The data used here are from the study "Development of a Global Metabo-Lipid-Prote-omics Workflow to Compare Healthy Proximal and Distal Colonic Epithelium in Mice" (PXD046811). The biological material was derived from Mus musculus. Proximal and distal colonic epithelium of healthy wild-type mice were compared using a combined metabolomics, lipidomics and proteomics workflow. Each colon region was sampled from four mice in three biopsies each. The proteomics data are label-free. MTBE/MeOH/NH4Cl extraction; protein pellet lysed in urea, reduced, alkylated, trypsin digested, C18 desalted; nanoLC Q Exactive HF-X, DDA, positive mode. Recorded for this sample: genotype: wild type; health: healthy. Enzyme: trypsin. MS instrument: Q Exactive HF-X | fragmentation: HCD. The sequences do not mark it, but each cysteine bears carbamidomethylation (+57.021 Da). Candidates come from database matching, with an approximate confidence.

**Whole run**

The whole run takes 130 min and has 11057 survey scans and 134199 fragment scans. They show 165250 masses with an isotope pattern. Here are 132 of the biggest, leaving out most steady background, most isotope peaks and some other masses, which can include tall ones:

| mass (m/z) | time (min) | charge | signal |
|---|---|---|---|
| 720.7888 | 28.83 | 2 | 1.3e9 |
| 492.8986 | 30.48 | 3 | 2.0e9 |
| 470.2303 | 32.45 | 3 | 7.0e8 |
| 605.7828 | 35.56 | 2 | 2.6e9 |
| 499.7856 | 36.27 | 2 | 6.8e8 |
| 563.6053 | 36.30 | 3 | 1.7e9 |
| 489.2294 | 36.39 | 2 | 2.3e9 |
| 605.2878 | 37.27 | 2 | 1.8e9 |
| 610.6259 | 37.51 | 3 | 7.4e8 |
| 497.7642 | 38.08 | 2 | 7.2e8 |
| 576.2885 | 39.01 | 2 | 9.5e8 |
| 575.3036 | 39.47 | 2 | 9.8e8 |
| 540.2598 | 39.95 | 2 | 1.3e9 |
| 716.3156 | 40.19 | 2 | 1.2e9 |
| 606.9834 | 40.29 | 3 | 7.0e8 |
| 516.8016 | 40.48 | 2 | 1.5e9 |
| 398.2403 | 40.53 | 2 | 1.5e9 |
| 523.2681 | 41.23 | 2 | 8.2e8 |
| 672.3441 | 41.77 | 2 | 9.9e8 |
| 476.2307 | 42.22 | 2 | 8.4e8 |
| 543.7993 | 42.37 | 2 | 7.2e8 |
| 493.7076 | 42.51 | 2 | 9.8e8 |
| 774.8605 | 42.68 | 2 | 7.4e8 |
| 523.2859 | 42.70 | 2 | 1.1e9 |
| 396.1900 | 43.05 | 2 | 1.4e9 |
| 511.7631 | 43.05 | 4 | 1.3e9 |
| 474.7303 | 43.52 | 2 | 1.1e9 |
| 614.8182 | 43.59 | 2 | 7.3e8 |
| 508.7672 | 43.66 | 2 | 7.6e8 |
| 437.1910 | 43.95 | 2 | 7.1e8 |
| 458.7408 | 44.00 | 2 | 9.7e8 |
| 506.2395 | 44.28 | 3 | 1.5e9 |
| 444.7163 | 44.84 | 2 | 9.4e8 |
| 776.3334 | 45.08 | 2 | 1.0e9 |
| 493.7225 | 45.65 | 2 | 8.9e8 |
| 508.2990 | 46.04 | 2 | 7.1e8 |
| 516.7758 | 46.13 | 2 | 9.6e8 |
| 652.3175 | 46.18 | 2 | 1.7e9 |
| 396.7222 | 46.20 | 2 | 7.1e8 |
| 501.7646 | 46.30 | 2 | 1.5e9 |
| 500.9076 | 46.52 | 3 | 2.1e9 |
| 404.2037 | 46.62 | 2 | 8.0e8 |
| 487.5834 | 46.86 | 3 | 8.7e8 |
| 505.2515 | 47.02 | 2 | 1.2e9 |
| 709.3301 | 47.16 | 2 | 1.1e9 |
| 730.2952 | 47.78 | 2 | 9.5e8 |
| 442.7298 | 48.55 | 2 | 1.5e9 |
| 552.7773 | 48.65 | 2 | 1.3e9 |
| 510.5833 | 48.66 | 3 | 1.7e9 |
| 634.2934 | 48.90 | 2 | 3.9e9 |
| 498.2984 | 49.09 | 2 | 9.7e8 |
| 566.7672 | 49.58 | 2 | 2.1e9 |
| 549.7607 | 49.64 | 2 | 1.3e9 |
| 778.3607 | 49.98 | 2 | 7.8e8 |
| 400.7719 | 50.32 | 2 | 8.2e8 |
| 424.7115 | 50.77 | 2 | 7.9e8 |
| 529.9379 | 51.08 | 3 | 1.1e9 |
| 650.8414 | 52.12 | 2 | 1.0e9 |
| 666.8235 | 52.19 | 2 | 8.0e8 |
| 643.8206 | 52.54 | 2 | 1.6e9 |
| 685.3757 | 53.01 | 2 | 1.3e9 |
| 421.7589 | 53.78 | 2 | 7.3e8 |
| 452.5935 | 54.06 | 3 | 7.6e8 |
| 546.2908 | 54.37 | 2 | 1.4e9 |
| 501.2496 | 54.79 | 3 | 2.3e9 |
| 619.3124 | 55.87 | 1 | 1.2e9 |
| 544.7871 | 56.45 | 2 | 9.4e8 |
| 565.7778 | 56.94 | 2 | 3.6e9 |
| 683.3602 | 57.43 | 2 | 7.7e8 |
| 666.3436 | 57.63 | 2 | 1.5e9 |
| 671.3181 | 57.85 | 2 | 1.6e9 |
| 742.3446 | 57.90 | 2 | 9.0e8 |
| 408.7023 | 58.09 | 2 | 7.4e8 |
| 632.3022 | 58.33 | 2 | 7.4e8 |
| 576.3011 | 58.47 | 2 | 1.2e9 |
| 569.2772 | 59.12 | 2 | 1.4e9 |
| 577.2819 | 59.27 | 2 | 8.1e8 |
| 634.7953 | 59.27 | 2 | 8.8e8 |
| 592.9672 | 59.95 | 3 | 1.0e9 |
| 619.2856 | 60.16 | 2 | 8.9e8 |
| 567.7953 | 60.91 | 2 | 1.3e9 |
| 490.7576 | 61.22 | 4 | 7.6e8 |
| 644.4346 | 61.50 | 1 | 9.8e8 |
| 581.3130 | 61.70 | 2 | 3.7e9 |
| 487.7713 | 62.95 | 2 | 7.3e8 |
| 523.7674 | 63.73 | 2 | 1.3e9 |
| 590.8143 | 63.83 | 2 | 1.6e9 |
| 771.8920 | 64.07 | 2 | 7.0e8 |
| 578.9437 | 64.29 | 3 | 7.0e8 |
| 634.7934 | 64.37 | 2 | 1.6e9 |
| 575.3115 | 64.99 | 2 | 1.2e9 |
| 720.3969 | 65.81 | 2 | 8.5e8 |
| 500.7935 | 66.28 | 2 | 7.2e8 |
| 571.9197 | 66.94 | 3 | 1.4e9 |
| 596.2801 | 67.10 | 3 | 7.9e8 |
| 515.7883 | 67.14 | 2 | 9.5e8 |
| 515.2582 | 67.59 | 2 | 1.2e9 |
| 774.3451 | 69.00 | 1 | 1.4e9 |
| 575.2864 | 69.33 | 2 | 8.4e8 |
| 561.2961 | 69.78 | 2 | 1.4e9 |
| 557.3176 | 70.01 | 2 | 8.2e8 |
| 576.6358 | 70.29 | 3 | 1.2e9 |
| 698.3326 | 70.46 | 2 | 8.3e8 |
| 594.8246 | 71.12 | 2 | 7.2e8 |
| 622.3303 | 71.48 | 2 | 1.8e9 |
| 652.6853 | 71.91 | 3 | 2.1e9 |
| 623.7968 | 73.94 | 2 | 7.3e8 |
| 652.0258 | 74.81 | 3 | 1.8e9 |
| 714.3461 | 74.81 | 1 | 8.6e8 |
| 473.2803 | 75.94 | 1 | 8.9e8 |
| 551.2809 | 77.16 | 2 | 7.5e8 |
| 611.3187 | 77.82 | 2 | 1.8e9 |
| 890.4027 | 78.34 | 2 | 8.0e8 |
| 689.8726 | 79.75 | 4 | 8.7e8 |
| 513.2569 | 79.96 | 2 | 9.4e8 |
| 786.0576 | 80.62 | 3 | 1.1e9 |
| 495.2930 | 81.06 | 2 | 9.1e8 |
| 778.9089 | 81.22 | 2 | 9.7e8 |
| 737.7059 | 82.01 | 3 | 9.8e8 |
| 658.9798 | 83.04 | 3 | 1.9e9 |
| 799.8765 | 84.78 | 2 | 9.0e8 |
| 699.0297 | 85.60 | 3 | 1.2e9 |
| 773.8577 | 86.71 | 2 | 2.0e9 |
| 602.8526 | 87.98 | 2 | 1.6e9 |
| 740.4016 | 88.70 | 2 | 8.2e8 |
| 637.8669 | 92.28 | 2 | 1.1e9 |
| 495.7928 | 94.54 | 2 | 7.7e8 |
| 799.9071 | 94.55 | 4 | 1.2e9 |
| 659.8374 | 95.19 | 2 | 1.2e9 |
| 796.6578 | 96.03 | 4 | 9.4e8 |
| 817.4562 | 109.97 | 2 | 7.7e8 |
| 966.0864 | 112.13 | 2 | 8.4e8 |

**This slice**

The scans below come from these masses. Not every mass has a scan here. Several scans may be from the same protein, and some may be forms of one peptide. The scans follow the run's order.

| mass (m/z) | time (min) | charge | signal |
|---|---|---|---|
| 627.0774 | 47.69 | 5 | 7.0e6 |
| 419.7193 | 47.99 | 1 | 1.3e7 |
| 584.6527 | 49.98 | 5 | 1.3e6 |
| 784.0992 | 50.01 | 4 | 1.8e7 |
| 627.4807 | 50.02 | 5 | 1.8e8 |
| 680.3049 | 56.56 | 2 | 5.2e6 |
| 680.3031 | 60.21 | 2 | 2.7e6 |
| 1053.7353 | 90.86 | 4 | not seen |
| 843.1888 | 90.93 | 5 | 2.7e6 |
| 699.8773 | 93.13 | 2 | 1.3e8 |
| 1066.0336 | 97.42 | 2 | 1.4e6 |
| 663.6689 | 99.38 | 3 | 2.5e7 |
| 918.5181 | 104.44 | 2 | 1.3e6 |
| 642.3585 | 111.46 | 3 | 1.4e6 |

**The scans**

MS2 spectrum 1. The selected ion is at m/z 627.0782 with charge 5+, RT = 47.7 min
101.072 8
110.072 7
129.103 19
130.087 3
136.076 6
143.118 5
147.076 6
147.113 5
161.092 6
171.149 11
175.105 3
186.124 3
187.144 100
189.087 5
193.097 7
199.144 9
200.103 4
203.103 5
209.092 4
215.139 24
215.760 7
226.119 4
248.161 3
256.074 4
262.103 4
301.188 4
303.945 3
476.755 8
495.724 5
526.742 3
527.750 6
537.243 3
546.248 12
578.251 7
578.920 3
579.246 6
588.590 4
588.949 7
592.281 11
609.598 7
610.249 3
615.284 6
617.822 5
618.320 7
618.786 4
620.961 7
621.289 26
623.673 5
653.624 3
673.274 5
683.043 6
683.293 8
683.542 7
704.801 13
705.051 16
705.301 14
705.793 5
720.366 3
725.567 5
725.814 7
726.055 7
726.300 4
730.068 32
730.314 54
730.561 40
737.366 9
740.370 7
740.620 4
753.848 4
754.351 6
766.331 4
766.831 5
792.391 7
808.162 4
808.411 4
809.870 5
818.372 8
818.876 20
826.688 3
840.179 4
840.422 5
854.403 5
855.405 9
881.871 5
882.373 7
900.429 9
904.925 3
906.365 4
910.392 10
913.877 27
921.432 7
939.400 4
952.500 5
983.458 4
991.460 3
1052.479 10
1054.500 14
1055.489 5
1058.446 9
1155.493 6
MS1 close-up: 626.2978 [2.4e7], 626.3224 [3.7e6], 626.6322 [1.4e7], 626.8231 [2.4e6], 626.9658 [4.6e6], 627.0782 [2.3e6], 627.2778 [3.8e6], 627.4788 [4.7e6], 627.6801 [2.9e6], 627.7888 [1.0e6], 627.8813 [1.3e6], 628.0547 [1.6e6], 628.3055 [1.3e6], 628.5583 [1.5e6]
Fragment matches: 147.113 [y1], 301.188 [y3], 1058.446 [y9], 1155.493 [y10], 578.251 [y10++], 913.877 [y15++], 826.688 [y21+++], 910.392 [y24+++], 939.400 [y25+++], 215.139 [b2], 854.403 [b9], 991.460 [b10], 129.103 [y1-H2O], 130.087 [y1-NH3], 187.144 [a2], 623.673 [precursor-NH3^5], 110.072 [H immonium], 136.076 [Y immonium]
Candidate: TLTSGGHAEHEGKPYCNHPCYS[-18.0106]AM[+15.9949]FGPK, less likely, 35%
From: Cysteine-rich protein 1 (Crip1, P63254), if the peptide is right

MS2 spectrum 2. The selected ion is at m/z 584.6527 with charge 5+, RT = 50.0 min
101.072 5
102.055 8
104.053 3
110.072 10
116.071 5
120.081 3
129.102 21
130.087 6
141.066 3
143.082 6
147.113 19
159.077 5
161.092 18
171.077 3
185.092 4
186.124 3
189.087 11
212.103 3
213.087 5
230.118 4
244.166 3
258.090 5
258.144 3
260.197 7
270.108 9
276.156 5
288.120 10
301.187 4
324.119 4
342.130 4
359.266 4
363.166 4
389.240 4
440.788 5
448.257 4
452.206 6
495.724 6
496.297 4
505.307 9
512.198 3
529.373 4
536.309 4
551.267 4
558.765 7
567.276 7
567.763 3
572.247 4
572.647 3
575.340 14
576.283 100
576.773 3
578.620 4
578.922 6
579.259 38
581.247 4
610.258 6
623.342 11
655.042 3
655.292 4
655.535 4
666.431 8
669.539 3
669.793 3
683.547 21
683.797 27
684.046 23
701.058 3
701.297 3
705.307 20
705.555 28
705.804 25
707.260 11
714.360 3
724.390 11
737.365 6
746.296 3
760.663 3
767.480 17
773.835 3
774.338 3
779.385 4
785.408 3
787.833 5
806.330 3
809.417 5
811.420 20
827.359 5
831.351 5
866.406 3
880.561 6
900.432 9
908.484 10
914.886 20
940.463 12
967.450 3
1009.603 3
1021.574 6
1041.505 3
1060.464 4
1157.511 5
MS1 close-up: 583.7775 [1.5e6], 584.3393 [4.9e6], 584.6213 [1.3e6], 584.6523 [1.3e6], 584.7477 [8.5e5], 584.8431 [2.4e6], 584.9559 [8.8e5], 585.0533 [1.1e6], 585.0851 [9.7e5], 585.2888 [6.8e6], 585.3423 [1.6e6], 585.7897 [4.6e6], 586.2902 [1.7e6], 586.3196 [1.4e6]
Fragment matches: 147.113 [y1], 244.166 [y2], 301.187 [y3], 448.257 [y4], 737.365 [y7], 900.432 [y8], 1060.464 [y9], 1157.511 [y10], 579.259 [y10++], 914.886 [y15++], 610.258 [y15+++], 760.663 [y19+++], 827.359 [y21+++], 189.087 [b2], 129.102 [y1-H2O], 130.087 [y1-NH3], 171.077 [b2-H2O], 161.092 [a2], 581.247 [precursor-NH3^5], 102.055 [E immonium], 104.053 [M immonium], 110.072 [H immonium], 120.081 [F immonium]
Candidate: TSGGHAEHEGKPYCNHPCYSAMFGPK, highly likely, 90%
From: Cysteine-rich protein 1 (Crip1, P63254)

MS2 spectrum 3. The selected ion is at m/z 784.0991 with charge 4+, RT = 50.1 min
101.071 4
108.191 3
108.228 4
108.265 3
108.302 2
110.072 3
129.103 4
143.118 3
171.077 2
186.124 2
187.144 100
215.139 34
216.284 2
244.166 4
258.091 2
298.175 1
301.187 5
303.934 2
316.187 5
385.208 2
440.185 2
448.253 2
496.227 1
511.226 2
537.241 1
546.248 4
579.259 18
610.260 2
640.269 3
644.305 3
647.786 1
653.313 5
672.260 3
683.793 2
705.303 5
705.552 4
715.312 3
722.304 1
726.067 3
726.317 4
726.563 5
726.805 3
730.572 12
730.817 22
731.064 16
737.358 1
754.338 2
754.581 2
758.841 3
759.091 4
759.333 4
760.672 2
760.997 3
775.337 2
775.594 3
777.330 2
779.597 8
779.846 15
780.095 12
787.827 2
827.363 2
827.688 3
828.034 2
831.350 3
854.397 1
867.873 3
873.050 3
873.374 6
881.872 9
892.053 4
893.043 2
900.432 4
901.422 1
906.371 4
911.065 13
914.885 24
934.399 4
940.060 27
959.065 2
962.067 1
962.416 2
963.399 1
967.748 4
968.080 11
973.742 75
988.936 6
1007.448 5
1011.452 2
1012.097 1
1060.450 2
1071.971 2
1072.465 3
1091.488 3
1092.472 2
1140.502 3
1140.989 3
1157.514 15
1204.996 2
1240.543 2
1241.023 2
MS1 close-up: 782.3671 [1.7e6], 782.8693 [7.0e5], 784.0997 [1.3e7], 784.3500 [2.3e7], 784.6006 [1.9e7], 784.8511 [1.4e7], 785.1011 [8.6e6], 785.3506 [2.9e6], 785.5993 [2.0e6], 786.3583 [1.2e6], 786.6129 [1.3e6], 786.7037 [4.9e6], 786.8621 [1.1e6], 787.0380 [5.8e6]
Relative to scan 2, this peptide measures about 214.14 Da heavier. Shared peaks include scan 2's y8, y9, y10, y10++, y15++, y15+++, y19+++ and y21+++.
Fragment matches: 244.166 [y2], 301.187 [y3], 448.253 [y4], 737.358 [y7], 900.432 [y8], 1060.450 [y9], 1157.514 [y10], 579.259 [y10++], 647.786 [y11++], 914.885 [y15++], 610.260 [y15+++], 1007.448 [y17++], 1071.971 [y18++], 1140.502 [y19++], 760.672 [y19+++], 1204.996 [y20++], 1240.543 [y21++], 827.363 [y21+++], 873.050 [y22+++], 892.053 [y23+++], 911.065 [y24+++], 940.060 [y25+++], 705.303 [y25++++], 973.742 [y26+++], 1011.452 [y27+++], 758.841 [y27++++], 215.139 [b2], 316.187 [b3], 854.397 [b9], 496.227 [b10++], 653.313 [b13++], 988.936 [b18++], 129.103 [y1-H2O], 906.371 [y15-NH3++], 298.175 [b3-H2O], 385.208 [b4-H2O], 644.305 [b13-H2O++], 187.144 [a2], 779.597 [precursor-H2O++++], 779.846 [precursor-NH3++++], 186.124 [int. GK], 258.091 [int. PC], 672.260 [int. PYCNH], 110.072 [H immonium], 705.552 [y25++++ iso1], 759.091 [y27++++ iso1], 780.095 [precursor-NH3++++ iso1], 1072.465 [y18++ iso1]
Candidate: TLTSGGHAEHEGKPYCNHPCYSAMFGPK, almost certain, 99%
From: Cysteine-rich protein 1 (Crip1, P63254)

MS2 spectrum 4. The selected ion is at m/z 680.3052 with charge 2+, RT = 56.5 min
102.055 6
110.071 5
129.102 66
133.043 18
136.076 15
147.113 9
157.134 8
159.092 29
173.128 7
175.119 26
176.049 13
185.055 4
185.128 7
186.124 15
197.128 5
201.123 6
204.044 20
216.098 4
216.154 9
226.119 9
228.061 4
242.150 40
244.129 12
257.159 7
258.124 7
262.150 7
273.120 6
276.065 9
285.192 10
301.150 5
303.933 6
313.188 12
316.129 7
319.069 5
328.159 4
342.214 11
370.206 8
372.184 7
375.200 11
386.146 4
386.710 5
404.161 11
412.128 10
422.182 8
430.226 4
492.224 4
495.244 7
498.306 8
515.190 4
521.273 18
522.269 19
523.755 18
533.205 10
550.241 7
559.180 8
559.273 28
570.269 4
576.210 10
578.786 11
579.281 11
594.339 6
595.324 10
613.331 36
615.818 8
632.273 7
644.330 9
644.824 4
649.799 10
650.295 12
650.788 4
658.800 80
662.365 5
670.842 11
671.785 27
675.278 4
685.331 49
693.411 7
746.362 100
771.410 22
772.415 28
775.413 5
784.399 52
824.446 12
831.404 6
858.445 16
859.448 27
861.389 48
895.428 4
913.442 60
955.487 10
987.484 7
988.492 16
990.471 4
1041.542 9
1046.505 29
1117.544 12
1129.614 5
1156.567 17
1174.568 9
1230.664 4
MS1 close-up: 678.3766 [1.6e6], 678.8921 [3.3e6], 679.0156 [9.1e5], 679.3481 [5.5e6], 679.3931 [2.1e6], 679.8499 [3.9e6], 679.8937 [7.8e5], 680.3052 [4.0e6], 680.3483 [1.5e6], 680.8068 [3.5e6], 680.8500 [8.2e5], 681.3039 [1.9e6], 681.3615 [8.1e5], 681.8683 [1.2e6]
Fragment matches: 175.119 [y1], 375.200 [y3], 522.269 [y4], 685.331 [y5], 784.399 [y6], 913.442 [y7], 1041.542 [y8], 521.273 [y8++], 1156.567 [y9], 578.786 [y9++], 204.044 [b1], 319.069 [b2], 576.210 [b4], 675.278 [b5], 895.428 [y7-H2O], 570.269 [y9-NH3++], 559.180 [b4-NH3], 176.049 [a1], 671.785 [precursor-NH3++], 102.055 [E immonium], 133.043 [C(cam) immonium], 136.076 [Y immonium]
Candidate: [+43.0058]-CDKEVYFAER, highly likely, 90%
From: Cysteine-rich protein 1 (Crip1, P63254)

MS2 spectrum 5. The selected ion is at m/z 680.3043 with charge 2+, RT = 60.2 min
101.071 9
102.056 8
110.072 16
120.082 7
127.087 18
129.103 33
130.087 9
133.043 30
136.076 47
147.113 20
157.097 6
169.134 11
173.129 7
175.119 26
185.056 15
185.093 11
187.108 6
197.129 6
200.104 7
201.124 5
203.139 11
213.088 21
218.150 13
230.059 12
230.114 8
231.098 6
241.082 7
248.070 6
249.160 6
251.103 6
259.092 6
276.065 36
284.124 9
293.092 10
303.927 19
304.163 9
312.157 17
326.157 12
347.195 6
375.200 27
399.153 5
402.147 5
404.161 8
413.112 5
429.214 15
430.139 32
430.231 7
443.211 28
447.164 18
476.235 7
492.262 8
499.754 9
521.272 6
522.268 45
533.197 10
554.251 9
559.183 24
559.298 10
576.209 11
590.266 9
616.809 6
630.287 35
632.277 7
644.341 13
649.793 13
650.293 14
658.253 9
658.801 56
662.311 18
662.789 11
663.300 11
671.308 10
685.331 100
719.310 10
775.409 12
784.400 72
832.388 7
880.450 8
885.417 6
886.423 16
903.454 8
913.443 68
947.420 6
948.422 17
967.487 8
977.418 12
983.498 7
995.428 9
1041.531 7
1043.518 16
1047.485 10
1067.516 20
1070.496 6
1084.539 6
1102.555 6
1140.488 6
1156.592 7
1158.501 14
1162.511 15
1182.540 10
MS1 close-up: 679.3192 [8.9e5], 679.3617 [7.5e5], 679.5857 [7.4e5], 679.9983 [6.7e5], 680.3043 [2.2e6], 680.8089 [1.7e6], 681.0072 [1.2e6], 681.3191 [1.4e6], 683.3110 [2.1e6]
The same precursor as scan 4, but 4 min later. A modification may sit on another residue here, which would move the fragments between the two sites. Shared peaks include that scan's b4, y1, y3, y4, y5, y6 and y7.
Fragment matches: 175.119 [y1], 304.163 [y2], 375.200 [y3], 522.268 [y4], 685.331 [y5], 784.400 [y6], 913.443 [y7], 1084.539 [y8], 276.065 [b2], 447.164 [b3], 576.209 [b4], 1067.516 [y8-NH3], 1182.540 [y9-NH3], 430.139 [b3-NH3], 559.183 [b4-NH3], 658.253 [b5-NH3], 133.043 [a1], 248.070 [a2], 102.056 [E immonium], 120.082 [F immonium], 136.076 [Y immonium]
Candidate: CDK[+43.0058]EVYFAER, highly likely, 85%
From: Cysteine-rich protein 1 (Crip1, P63254)

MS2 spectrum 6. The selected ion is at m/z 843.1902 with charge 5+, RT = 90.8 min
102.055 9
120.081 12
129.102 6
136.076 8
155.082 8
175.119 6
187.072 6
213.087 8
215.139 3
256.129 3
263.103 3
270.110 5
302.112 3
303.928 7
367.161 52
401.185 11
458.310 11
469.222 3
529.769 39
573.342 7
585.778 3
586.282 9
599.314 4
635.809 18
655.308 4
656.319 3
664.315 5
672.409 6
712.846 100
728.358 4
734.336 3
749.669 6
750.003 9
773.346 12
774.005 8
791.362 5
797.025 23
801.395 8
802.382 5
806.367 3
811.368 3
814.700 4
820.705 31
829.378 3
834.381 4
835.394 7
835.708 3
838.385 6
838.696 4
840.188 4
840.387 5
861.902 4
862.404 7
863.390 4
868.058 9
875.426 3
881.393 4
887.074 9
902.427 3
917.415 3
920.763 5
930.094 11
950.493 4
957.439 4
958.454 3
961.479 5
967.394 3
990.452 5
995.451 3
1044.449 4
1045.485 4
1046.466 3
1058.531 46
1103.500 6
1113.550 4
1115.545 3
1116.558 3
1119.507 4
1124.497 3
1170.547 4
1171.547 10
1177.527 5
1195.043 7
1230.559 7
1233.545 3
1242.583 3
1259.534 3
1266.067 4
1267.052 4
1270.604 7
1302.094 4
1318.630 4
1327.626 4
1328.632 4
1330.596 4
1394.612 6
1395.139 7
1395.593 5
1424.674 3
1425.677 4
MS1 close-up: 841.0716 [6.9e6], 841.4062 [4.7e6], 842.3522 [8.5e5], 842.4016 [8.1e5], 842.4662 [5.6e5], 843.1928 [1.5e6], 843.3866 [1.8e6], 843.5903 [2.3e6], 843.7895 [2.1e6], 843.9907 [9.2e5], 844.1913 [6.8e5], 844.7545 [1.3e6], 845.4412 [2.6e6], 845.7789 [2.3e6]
Fragment matches: 175.119 [y1], 458.310 [y4], 573.342 [y5], 672.409 [y6], 961.479 [y8], 1058.531 [y9], 529.769 [y9++], 1270.604 [y11], 635.809 [y11++], 1327.626 [y12], 664.315 [y12++], 1424.674 [y13], 712.846 [y13++], 599.314 [b5], 728.358 [b6], 875.426 [b7], 990.452 [b8], 1119.507 [b9], 1233.545 [b10], 861.902 [b14++], 749.669 [b18+++], 773.346 [b19+++], 1195.043 [b20++], 797.025 [b20+++], 1230.559 [b21++], 820.705 [b21+++], 1266.067 [b22++], 868.058 [b23+++], 887.074 [b24+++], 1394.612 [b25++], 930.094 [b25+++], 655.308 [y12-H2O++], 1103.500 [y22-H2O++], 917.415 [b15-H2O++], 155.082 [int. PG], 187.072 [int. GE], 213.087 [int. PD], 263.103 [int. FD], 270.110 [int. GPD], 367.161 [int. PGPD], 102.055 [E immonium], 120.081 [F immonium], 750.003 [b18+++ iso1], 862.404 [b14++ iso1], 1328.632 [y12 iso1], 1425.677 [y13 iso1]
Candidate: RVDIDEFDENKFVDEHEEAAAAAGEPGPDPCEVDGLLR, almost certain, 99%
From: Actin-related protein 2/3 complex subunit 5-like protein (Arpc5l, Q9D898)

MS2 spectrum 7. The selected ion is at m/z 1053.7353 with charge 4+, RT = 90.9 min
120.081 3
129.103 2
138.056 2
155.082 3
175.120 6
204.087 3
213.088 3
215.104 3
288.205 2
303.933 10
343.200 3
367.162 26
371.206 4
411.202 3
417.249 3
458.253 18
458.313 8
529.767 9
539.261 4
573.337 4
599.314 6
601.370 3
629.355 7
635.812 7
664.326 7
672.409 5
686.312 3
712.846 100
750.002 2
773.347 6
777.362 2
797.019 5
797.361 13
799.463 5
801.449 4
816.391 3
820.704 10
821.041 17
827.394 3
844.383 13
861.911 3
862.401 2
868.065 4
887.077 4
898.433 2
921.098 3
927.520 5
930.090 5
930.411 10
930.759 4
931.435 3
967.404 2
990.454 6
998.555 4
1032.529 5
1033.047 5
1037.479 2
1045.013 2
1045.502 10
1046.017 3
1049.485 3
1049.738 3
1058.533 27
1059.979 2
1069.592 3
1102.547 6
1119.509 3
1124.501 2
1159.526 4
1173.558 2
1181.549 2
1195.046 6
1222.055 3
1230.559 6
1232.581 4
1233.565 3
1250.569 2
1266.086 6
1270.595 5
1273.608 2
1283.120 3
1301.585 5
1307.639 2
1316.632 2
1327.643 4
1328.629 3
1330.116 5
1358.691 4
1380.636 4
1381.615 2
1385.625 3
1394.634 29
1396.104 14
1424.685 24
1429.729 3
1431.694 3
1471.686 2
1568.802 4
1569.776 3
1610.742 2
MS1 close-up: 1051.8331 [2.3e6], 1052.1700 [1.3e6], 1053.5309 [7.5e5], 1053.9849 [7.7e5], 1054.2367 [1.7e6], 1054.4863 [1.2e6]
The same neutral mass as scan 6, in a different charge state and at about the same time. The peaks in common include scan 6's y9, y9++, y11, y11++, y12, y12++, y13 and y13++.
Fragment matches: 175.120 [y1], 288.205 [y2], 458.313 [y4], 573.337 [y5], 672.409 [y6], 801.449 [y7], 1058.533 [y9], 529.767 [y9++], 1173.558 [y10], 1270.595 [y11], 635.812 [y11++], 1327.643 [y12], 664.326 [y12++], 1424.685 [y13], 712.846 [y13++], 777.362 [y14++], 1610.742 [y15], 371.206 [b3], 599.314 [b5], 990.454 [b8], 1119.509 [b9], 861.911 [b14++], 1159.526 [b19++], 773.347 [b19+++], 1195.046 [b20++], 797.019 [b20+++], 1230.559 [b21++], 820.704 [b21+++], 1266.086 [b22++], 844.383 [b22+++], 1301.585 [b23++], 868.065 [b23+++], 1330.116 [b24++], 887.077 [b24+++], 1394.634 [b25++], 930.090 [b25+++], 1471.686 [b27++], 797.361 [y15-NH3++], 120.081 [b2-NH3++], 1222.055 [b21-NH3++], 1385.625 [b25-H2O++], 1049.485 [precursor-NH3++++], 155.082 [int. PG], 213.088 [int. PD], 215.104 [int. VD], 367.162 [int. PGPD], 821.041 [b21+++ iso1], 1049.738 [precursor-NH3++++ iso1]
Candidate: RVDIDEFDENKFVDEHEEAAAAAGEPGPDPCEVDGLLR, almost certain, 99%
From: Actin-related protein 2/3 complex subunit 5-like protein (Arpc5l, Q9D898)

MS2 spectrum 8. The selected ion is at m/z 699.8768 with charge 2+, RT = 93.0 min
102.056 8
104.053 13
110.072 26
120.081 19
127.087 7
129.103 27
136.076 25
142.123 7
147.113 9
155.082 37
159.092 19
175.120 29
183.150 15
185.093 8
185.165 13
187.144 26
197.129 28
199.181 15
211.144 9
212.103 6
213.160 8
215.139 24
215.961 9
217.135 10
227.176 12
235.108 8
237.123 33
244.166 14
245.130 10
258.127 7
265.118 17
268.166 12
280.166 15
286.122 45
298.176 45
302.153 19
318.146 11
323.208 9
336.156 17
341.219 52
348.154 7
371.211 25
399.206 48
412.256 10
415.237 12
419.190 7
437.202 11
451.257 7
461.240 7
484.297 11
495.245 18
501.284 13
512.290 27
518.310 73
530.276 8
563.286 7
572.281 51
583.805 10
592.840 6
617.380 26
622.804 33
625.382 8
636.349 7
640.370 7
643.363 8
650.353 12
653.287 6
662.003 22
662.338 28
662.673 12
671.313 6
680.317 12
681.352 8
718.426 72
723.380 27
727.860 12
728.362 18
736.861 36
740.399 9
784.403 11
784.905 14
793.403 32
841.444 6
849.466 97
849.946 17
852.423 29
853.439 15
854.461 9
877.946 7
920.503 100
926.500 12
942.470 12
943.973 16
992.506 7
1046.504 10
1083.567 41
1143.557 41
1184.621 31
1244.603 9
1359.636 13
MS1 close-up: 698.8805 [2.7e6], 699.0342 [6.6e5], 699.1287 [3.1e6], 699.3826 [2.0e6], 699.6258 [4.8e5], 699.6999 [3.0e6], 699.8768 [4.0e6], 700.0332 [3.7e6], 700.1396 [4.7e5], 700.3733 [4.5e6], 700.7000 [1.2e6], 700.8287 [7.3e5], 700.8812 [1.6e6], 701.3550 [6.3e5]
Fragment matches: 175.120 [y1], 518.310 [y4], 617.380 [y5], 718.426 [y6], 849.466 [y7], 920.503 [y8], 1083.567 [y9], 1184.621 [y10], 215.139 [b2], 501.284 [y4-NH3], 583.805 [y10-H2O++], 197.129 [b2-H2O], 298.176 [b3-H2O], 461.240 [b4-H2O], 187.144 [a2], 318.146 [int. TYA-H2O], 336.156 [int. TYA], 437.202 [int. TTYA], 104.053 [M immonium], 120.081 [F immonium], 136.076 [Y immonium]
Candidate: LTTYAMTVPFVR, almost certain, 99%
From: Trifunctional enzyme subunit alpha, mitochondrial (Hadha, Q8BMS1)

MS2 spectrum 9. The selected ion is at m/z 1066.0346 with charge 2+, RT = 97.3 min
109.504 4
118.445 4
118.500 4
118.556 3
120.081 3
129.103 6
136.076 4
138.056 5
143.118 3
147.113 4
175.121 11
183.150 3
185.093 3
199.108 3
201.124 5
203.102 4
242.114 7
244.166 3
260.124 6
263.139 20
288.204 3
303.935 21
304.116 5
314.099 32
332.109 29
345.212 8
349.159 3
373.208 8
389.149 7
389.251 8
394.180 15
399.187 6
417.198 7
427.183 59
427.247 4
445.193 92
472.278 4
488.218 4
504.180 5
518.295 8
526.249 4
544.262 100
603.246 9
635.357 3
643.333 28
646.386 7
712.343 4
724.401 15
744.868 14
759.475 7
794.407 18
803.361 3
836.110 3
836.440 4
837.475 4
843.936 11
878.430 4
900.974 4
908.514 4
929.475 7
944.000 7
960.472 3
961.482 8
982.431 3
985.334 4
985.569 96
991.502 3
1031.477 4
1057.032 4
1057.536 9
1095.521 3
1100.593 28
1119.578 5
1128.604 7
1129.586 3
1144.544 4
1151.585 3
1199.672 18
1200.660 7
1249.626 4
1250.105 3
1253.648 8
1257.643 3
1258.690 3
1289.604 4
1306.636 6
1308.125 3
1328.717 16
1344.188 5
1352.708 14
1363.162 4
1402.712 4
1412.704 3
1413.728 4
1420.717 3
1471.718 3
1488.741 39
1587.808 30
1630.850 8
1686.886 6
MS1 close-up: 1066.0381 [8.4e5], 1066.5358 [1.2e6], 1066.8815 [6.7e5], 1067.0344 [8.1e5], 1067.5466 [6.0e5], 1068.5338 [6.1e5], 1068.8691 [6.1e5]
Fragment matches: 175.121 [y1], 288.204 [y2], 389.251 [y3], 518.295 [y4], 646.386 [y5], 759.475 [y6], 985.569 [y8], 1100.593 [y9], 1199.672 [y10], 1328.717 [y11], 1488.741 [y12], 744.868 [y12++], 1587.808 [y13], 794.407 [y13++], 1686.886 [y14], 843.936 [y14++], 944.000 [y16++], 332.109 [b3], 445.193 [b4], 544.262 [b5], 643.333 [b6], 803.361 [b7], 1031.477 [b9], 1471.718 [y12-NH3], 314.099 [b3-H2O], 427.183 [b4-H2O], 526.249 [b5-H2O], 304.116 [a3], 417.198 [a4], 1057.032 [precursor-H2O++], 201.124 [int. SL], 389.149 [int. VCE], 472.278 [int. LKET], 488.218 [int. VVCE], 504.180 [int. CEVD], 1057.536 [precursor-H2O++ iso1]
Candidate: [+42.0106]-SDSLVVCEVDPELKETLR, almost certain, 99%
From: Glia maturation factor gamma (Gmfg, Q9ERL7)

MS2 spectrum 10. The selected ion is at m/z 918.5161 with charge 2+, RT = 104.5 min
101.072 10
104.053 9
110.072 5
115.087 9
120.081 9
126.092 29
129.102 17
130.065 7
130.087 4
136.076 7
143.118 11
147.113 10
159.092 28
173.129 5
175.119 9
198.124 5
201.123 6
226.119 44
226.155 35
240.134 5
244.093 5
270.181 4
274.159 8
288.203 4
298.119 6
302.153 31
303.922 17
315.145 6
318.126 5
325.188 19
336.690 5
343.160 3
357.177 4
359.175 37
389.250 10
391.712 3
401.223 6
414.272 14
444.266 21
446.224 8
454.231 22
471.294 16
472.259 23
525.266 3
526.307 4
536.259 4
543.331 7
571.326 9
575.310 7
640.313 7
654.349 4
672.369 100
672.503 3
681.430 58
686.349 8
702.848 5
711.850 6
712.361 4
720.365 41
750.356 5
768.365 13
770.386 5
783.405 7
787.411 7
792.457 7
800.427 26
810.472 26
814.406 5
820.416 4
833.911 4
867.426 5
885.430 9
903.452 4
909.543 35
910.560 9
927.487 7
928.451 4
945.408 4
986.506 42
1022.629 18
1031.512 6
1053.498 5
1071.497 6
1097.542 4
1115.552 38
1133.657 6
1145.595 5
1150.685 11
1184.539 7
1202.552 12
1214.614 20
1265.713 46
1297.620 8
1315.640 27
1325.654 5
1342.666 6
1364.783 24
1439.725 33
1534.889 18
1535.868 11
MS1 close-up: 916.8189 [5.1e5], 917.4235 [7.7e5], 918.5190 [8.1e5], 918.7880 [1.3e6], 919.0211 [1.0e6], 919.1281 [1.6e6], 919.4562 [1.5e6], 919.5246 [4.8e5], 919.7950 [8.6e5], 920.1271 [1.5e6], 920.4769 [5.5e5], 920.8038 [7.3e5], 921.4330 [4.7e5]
Fragment matches: 147.113 [y1], 414.272 [y4], 471.294 [y5], 681.430 [y7], 810.472 [y8], 909.543 [y9], 1022.629 [y10], 1150.685 [y11], 1265.713 [y12], 1364.783 [y13], 1534.889 [y15], 302.153 [b2], 359.175 [b3], 472.259 [b4], 571.326 [b5], 686.349 [b6], 814.406 [b7], 927.487 [b8], 129.102 [y1-H2O], 130.087 [y1-NH3], 792.457 [y8-H2O], 1133.657 [y11-NH3], 143.118 [a1], 274.159 [a2], 444.266 [a4], 543.331 [a5], 270.181 [int. GLV], 325.188 [int. LGPG], 343.160 [int. VDQ], 357.177 [int. DQL], 401.223 [int. MGLV], 101.072 [Q immonium], 104.053 [M immonium], 126.092 [K(ac)-NH3 immonium]
Candidate: K[+42.0106]MGLVDQLVEPLGPGIK, highly likely, 90%
From: Trifunctional enzyme subunit alpha, mitochondrial (Hadha, Q8BMS1)

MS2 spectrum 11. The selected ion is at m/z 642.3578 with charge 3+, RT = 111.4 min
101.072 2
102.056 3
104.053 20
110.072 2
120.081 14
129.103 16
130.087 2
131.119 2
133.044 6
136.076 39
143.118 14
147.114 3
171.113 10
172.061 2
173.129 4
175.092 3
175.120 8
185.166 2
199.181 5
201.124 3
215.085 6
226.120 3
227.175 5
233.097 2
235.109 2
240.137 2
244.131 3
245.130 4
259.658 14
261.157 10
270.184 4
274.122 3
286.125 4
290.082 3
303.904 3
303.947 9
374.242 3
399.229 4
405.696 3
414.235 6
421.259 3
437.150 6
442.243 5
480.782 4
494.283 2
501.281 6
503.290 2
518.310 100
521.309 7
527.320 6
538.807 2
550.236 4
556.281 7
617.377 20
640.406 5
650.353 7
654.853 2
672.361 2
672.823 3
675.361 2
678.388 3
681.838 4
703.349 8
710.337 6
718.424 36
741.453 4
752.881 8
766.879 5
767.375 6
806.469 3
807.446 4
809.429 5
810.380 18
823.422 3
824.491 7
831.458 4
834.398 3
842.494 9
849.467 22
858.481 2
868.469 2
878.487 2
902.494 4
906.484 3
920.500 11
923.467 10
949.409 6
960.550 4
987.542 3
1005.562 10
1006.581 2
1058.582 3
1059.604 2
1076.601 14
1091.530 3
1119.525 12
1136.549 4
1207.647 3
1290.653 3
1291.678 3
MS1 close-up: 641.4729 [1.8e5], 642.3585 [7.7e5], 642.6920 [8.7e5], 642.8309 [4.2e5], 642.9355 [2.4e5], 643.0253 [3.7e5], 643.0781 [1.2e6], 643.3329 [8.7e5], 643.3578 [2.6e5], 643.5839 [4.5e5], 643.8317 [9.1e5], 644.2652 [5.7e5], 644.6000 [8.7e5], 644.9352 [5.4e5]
Relative to scan 8, the neutral mass is about 526.31 Da heavier. Recurring here: that scan's y1, y4, y5, y6, y7 and y8. Shifted by that mass: that scan's b2 to 741.453 (b7 here).
Fragment matches: 175.120 [y1], 421.259 [y3], 518.310 [y4], 259.658 [y4++], 617.377 [y5], 718.424 [y6], 849.467 [y7], 920.500 [y8], 171.113 [b2], 270.184 [b3], 399.229 [b4], 527.320 [b5], 640.406 [b6], 741.453 [b7], 842.494 [b8], 1005.562 [b9], 503.290 [b9++], 1076.601 [b10], 538.807 [b10++], 1207.647 [b11], 654.853 [b12++], 501.281 [y4-NH3], 831.458 [y7-H2O], 902.494 [y8-H2O], 824.491 [b8-H2O], 987.542 [b9-H2O], 494.283 [b9-H2O++], 1058.582 [b10-H2O], 1291.678 [b12-NH3], 143.118 [a2], 173.129 [int. TV-CO], 201.124 [int. TV], 215.085 [int. MT-H2O], 233.097 [int. MT], 235.109 [int. YA], 245.130 [int. PF], 102.056 [E immonium], 104.053 [M immonium], 120.081 [F immonium], 136.076 [Y immonium]
Candidate: GLVEKLTTYAMTVPFVR, almost certain, 99%
From: Trifunctional enzyme subunit alpha, mitochondrial (Hadha, Q8BMS1)

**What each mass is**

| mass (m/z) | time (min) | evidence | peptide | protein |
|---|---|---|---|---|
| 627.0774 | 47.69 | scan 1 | TLTSGGHAEHEGKPYCNHPCYS[-18.0106]AM[+15.9949]FGPK (only a guess) | Crip1, if the peptide is right |
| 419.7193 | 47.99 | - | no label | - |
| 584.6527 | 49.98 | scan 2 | TSGGHAEHEGKPYCNHPCYSAMFGPK | Crip1 |
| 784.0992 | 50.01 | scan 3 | TLTSGGHAEHEGKPYCNHPCYSAMFGPK | Crip1 |
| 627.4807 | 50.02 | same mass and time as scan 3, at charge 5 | TLTSGGHAEHEGKPYCNHPCYSAMFGPK | Crip1 |
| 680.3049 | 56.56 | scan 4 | [+43.0058]-CDKEVYFAER | Crip1 |
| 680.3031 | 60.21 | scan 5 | CDK[+43.0058]EVYFAER | Crip1 |
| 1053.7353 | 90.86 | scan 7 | RVDIDEFDENKFVDEHEEAAAAAGEPGPDPCEVDGLLR | Arpc5l |
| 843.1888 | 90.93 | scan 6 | RVDIDEFDENKFVDEHEEAAAAAGEPGPDPCEVDGLLR | Arpc5l |
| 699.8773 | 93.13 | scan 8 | LTTYAMTVPFVR | Hadha |
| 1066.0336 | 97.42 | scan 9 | [+42.0106]-SDSLVVCEVDPELKETLR | Gmfg |
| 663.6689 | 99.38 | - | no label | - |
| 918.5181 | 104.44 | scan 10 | K[+42.0106]MGLVDQLVEPLGPGIK | Hadha |
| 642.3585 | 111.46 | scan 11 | GLVEKLTTYAMTVPFVR | Hadha |

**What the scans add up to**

- Scans 2, 3, 4 and 5: 3 peptides of Cysteine-rich protein 1 (Crip1, P63254). These scans cover residues 7-16 and 37-64 of its 77 residues. Scan 1 may belong here too.
- Scans 8, 10 and 11: 3 peptides of Trifunctional enzyme subunit alpha, mitochondrial (Hadha, Q8BMS1). These scans cover residues 214-230 and 263-279 of its 763 residues.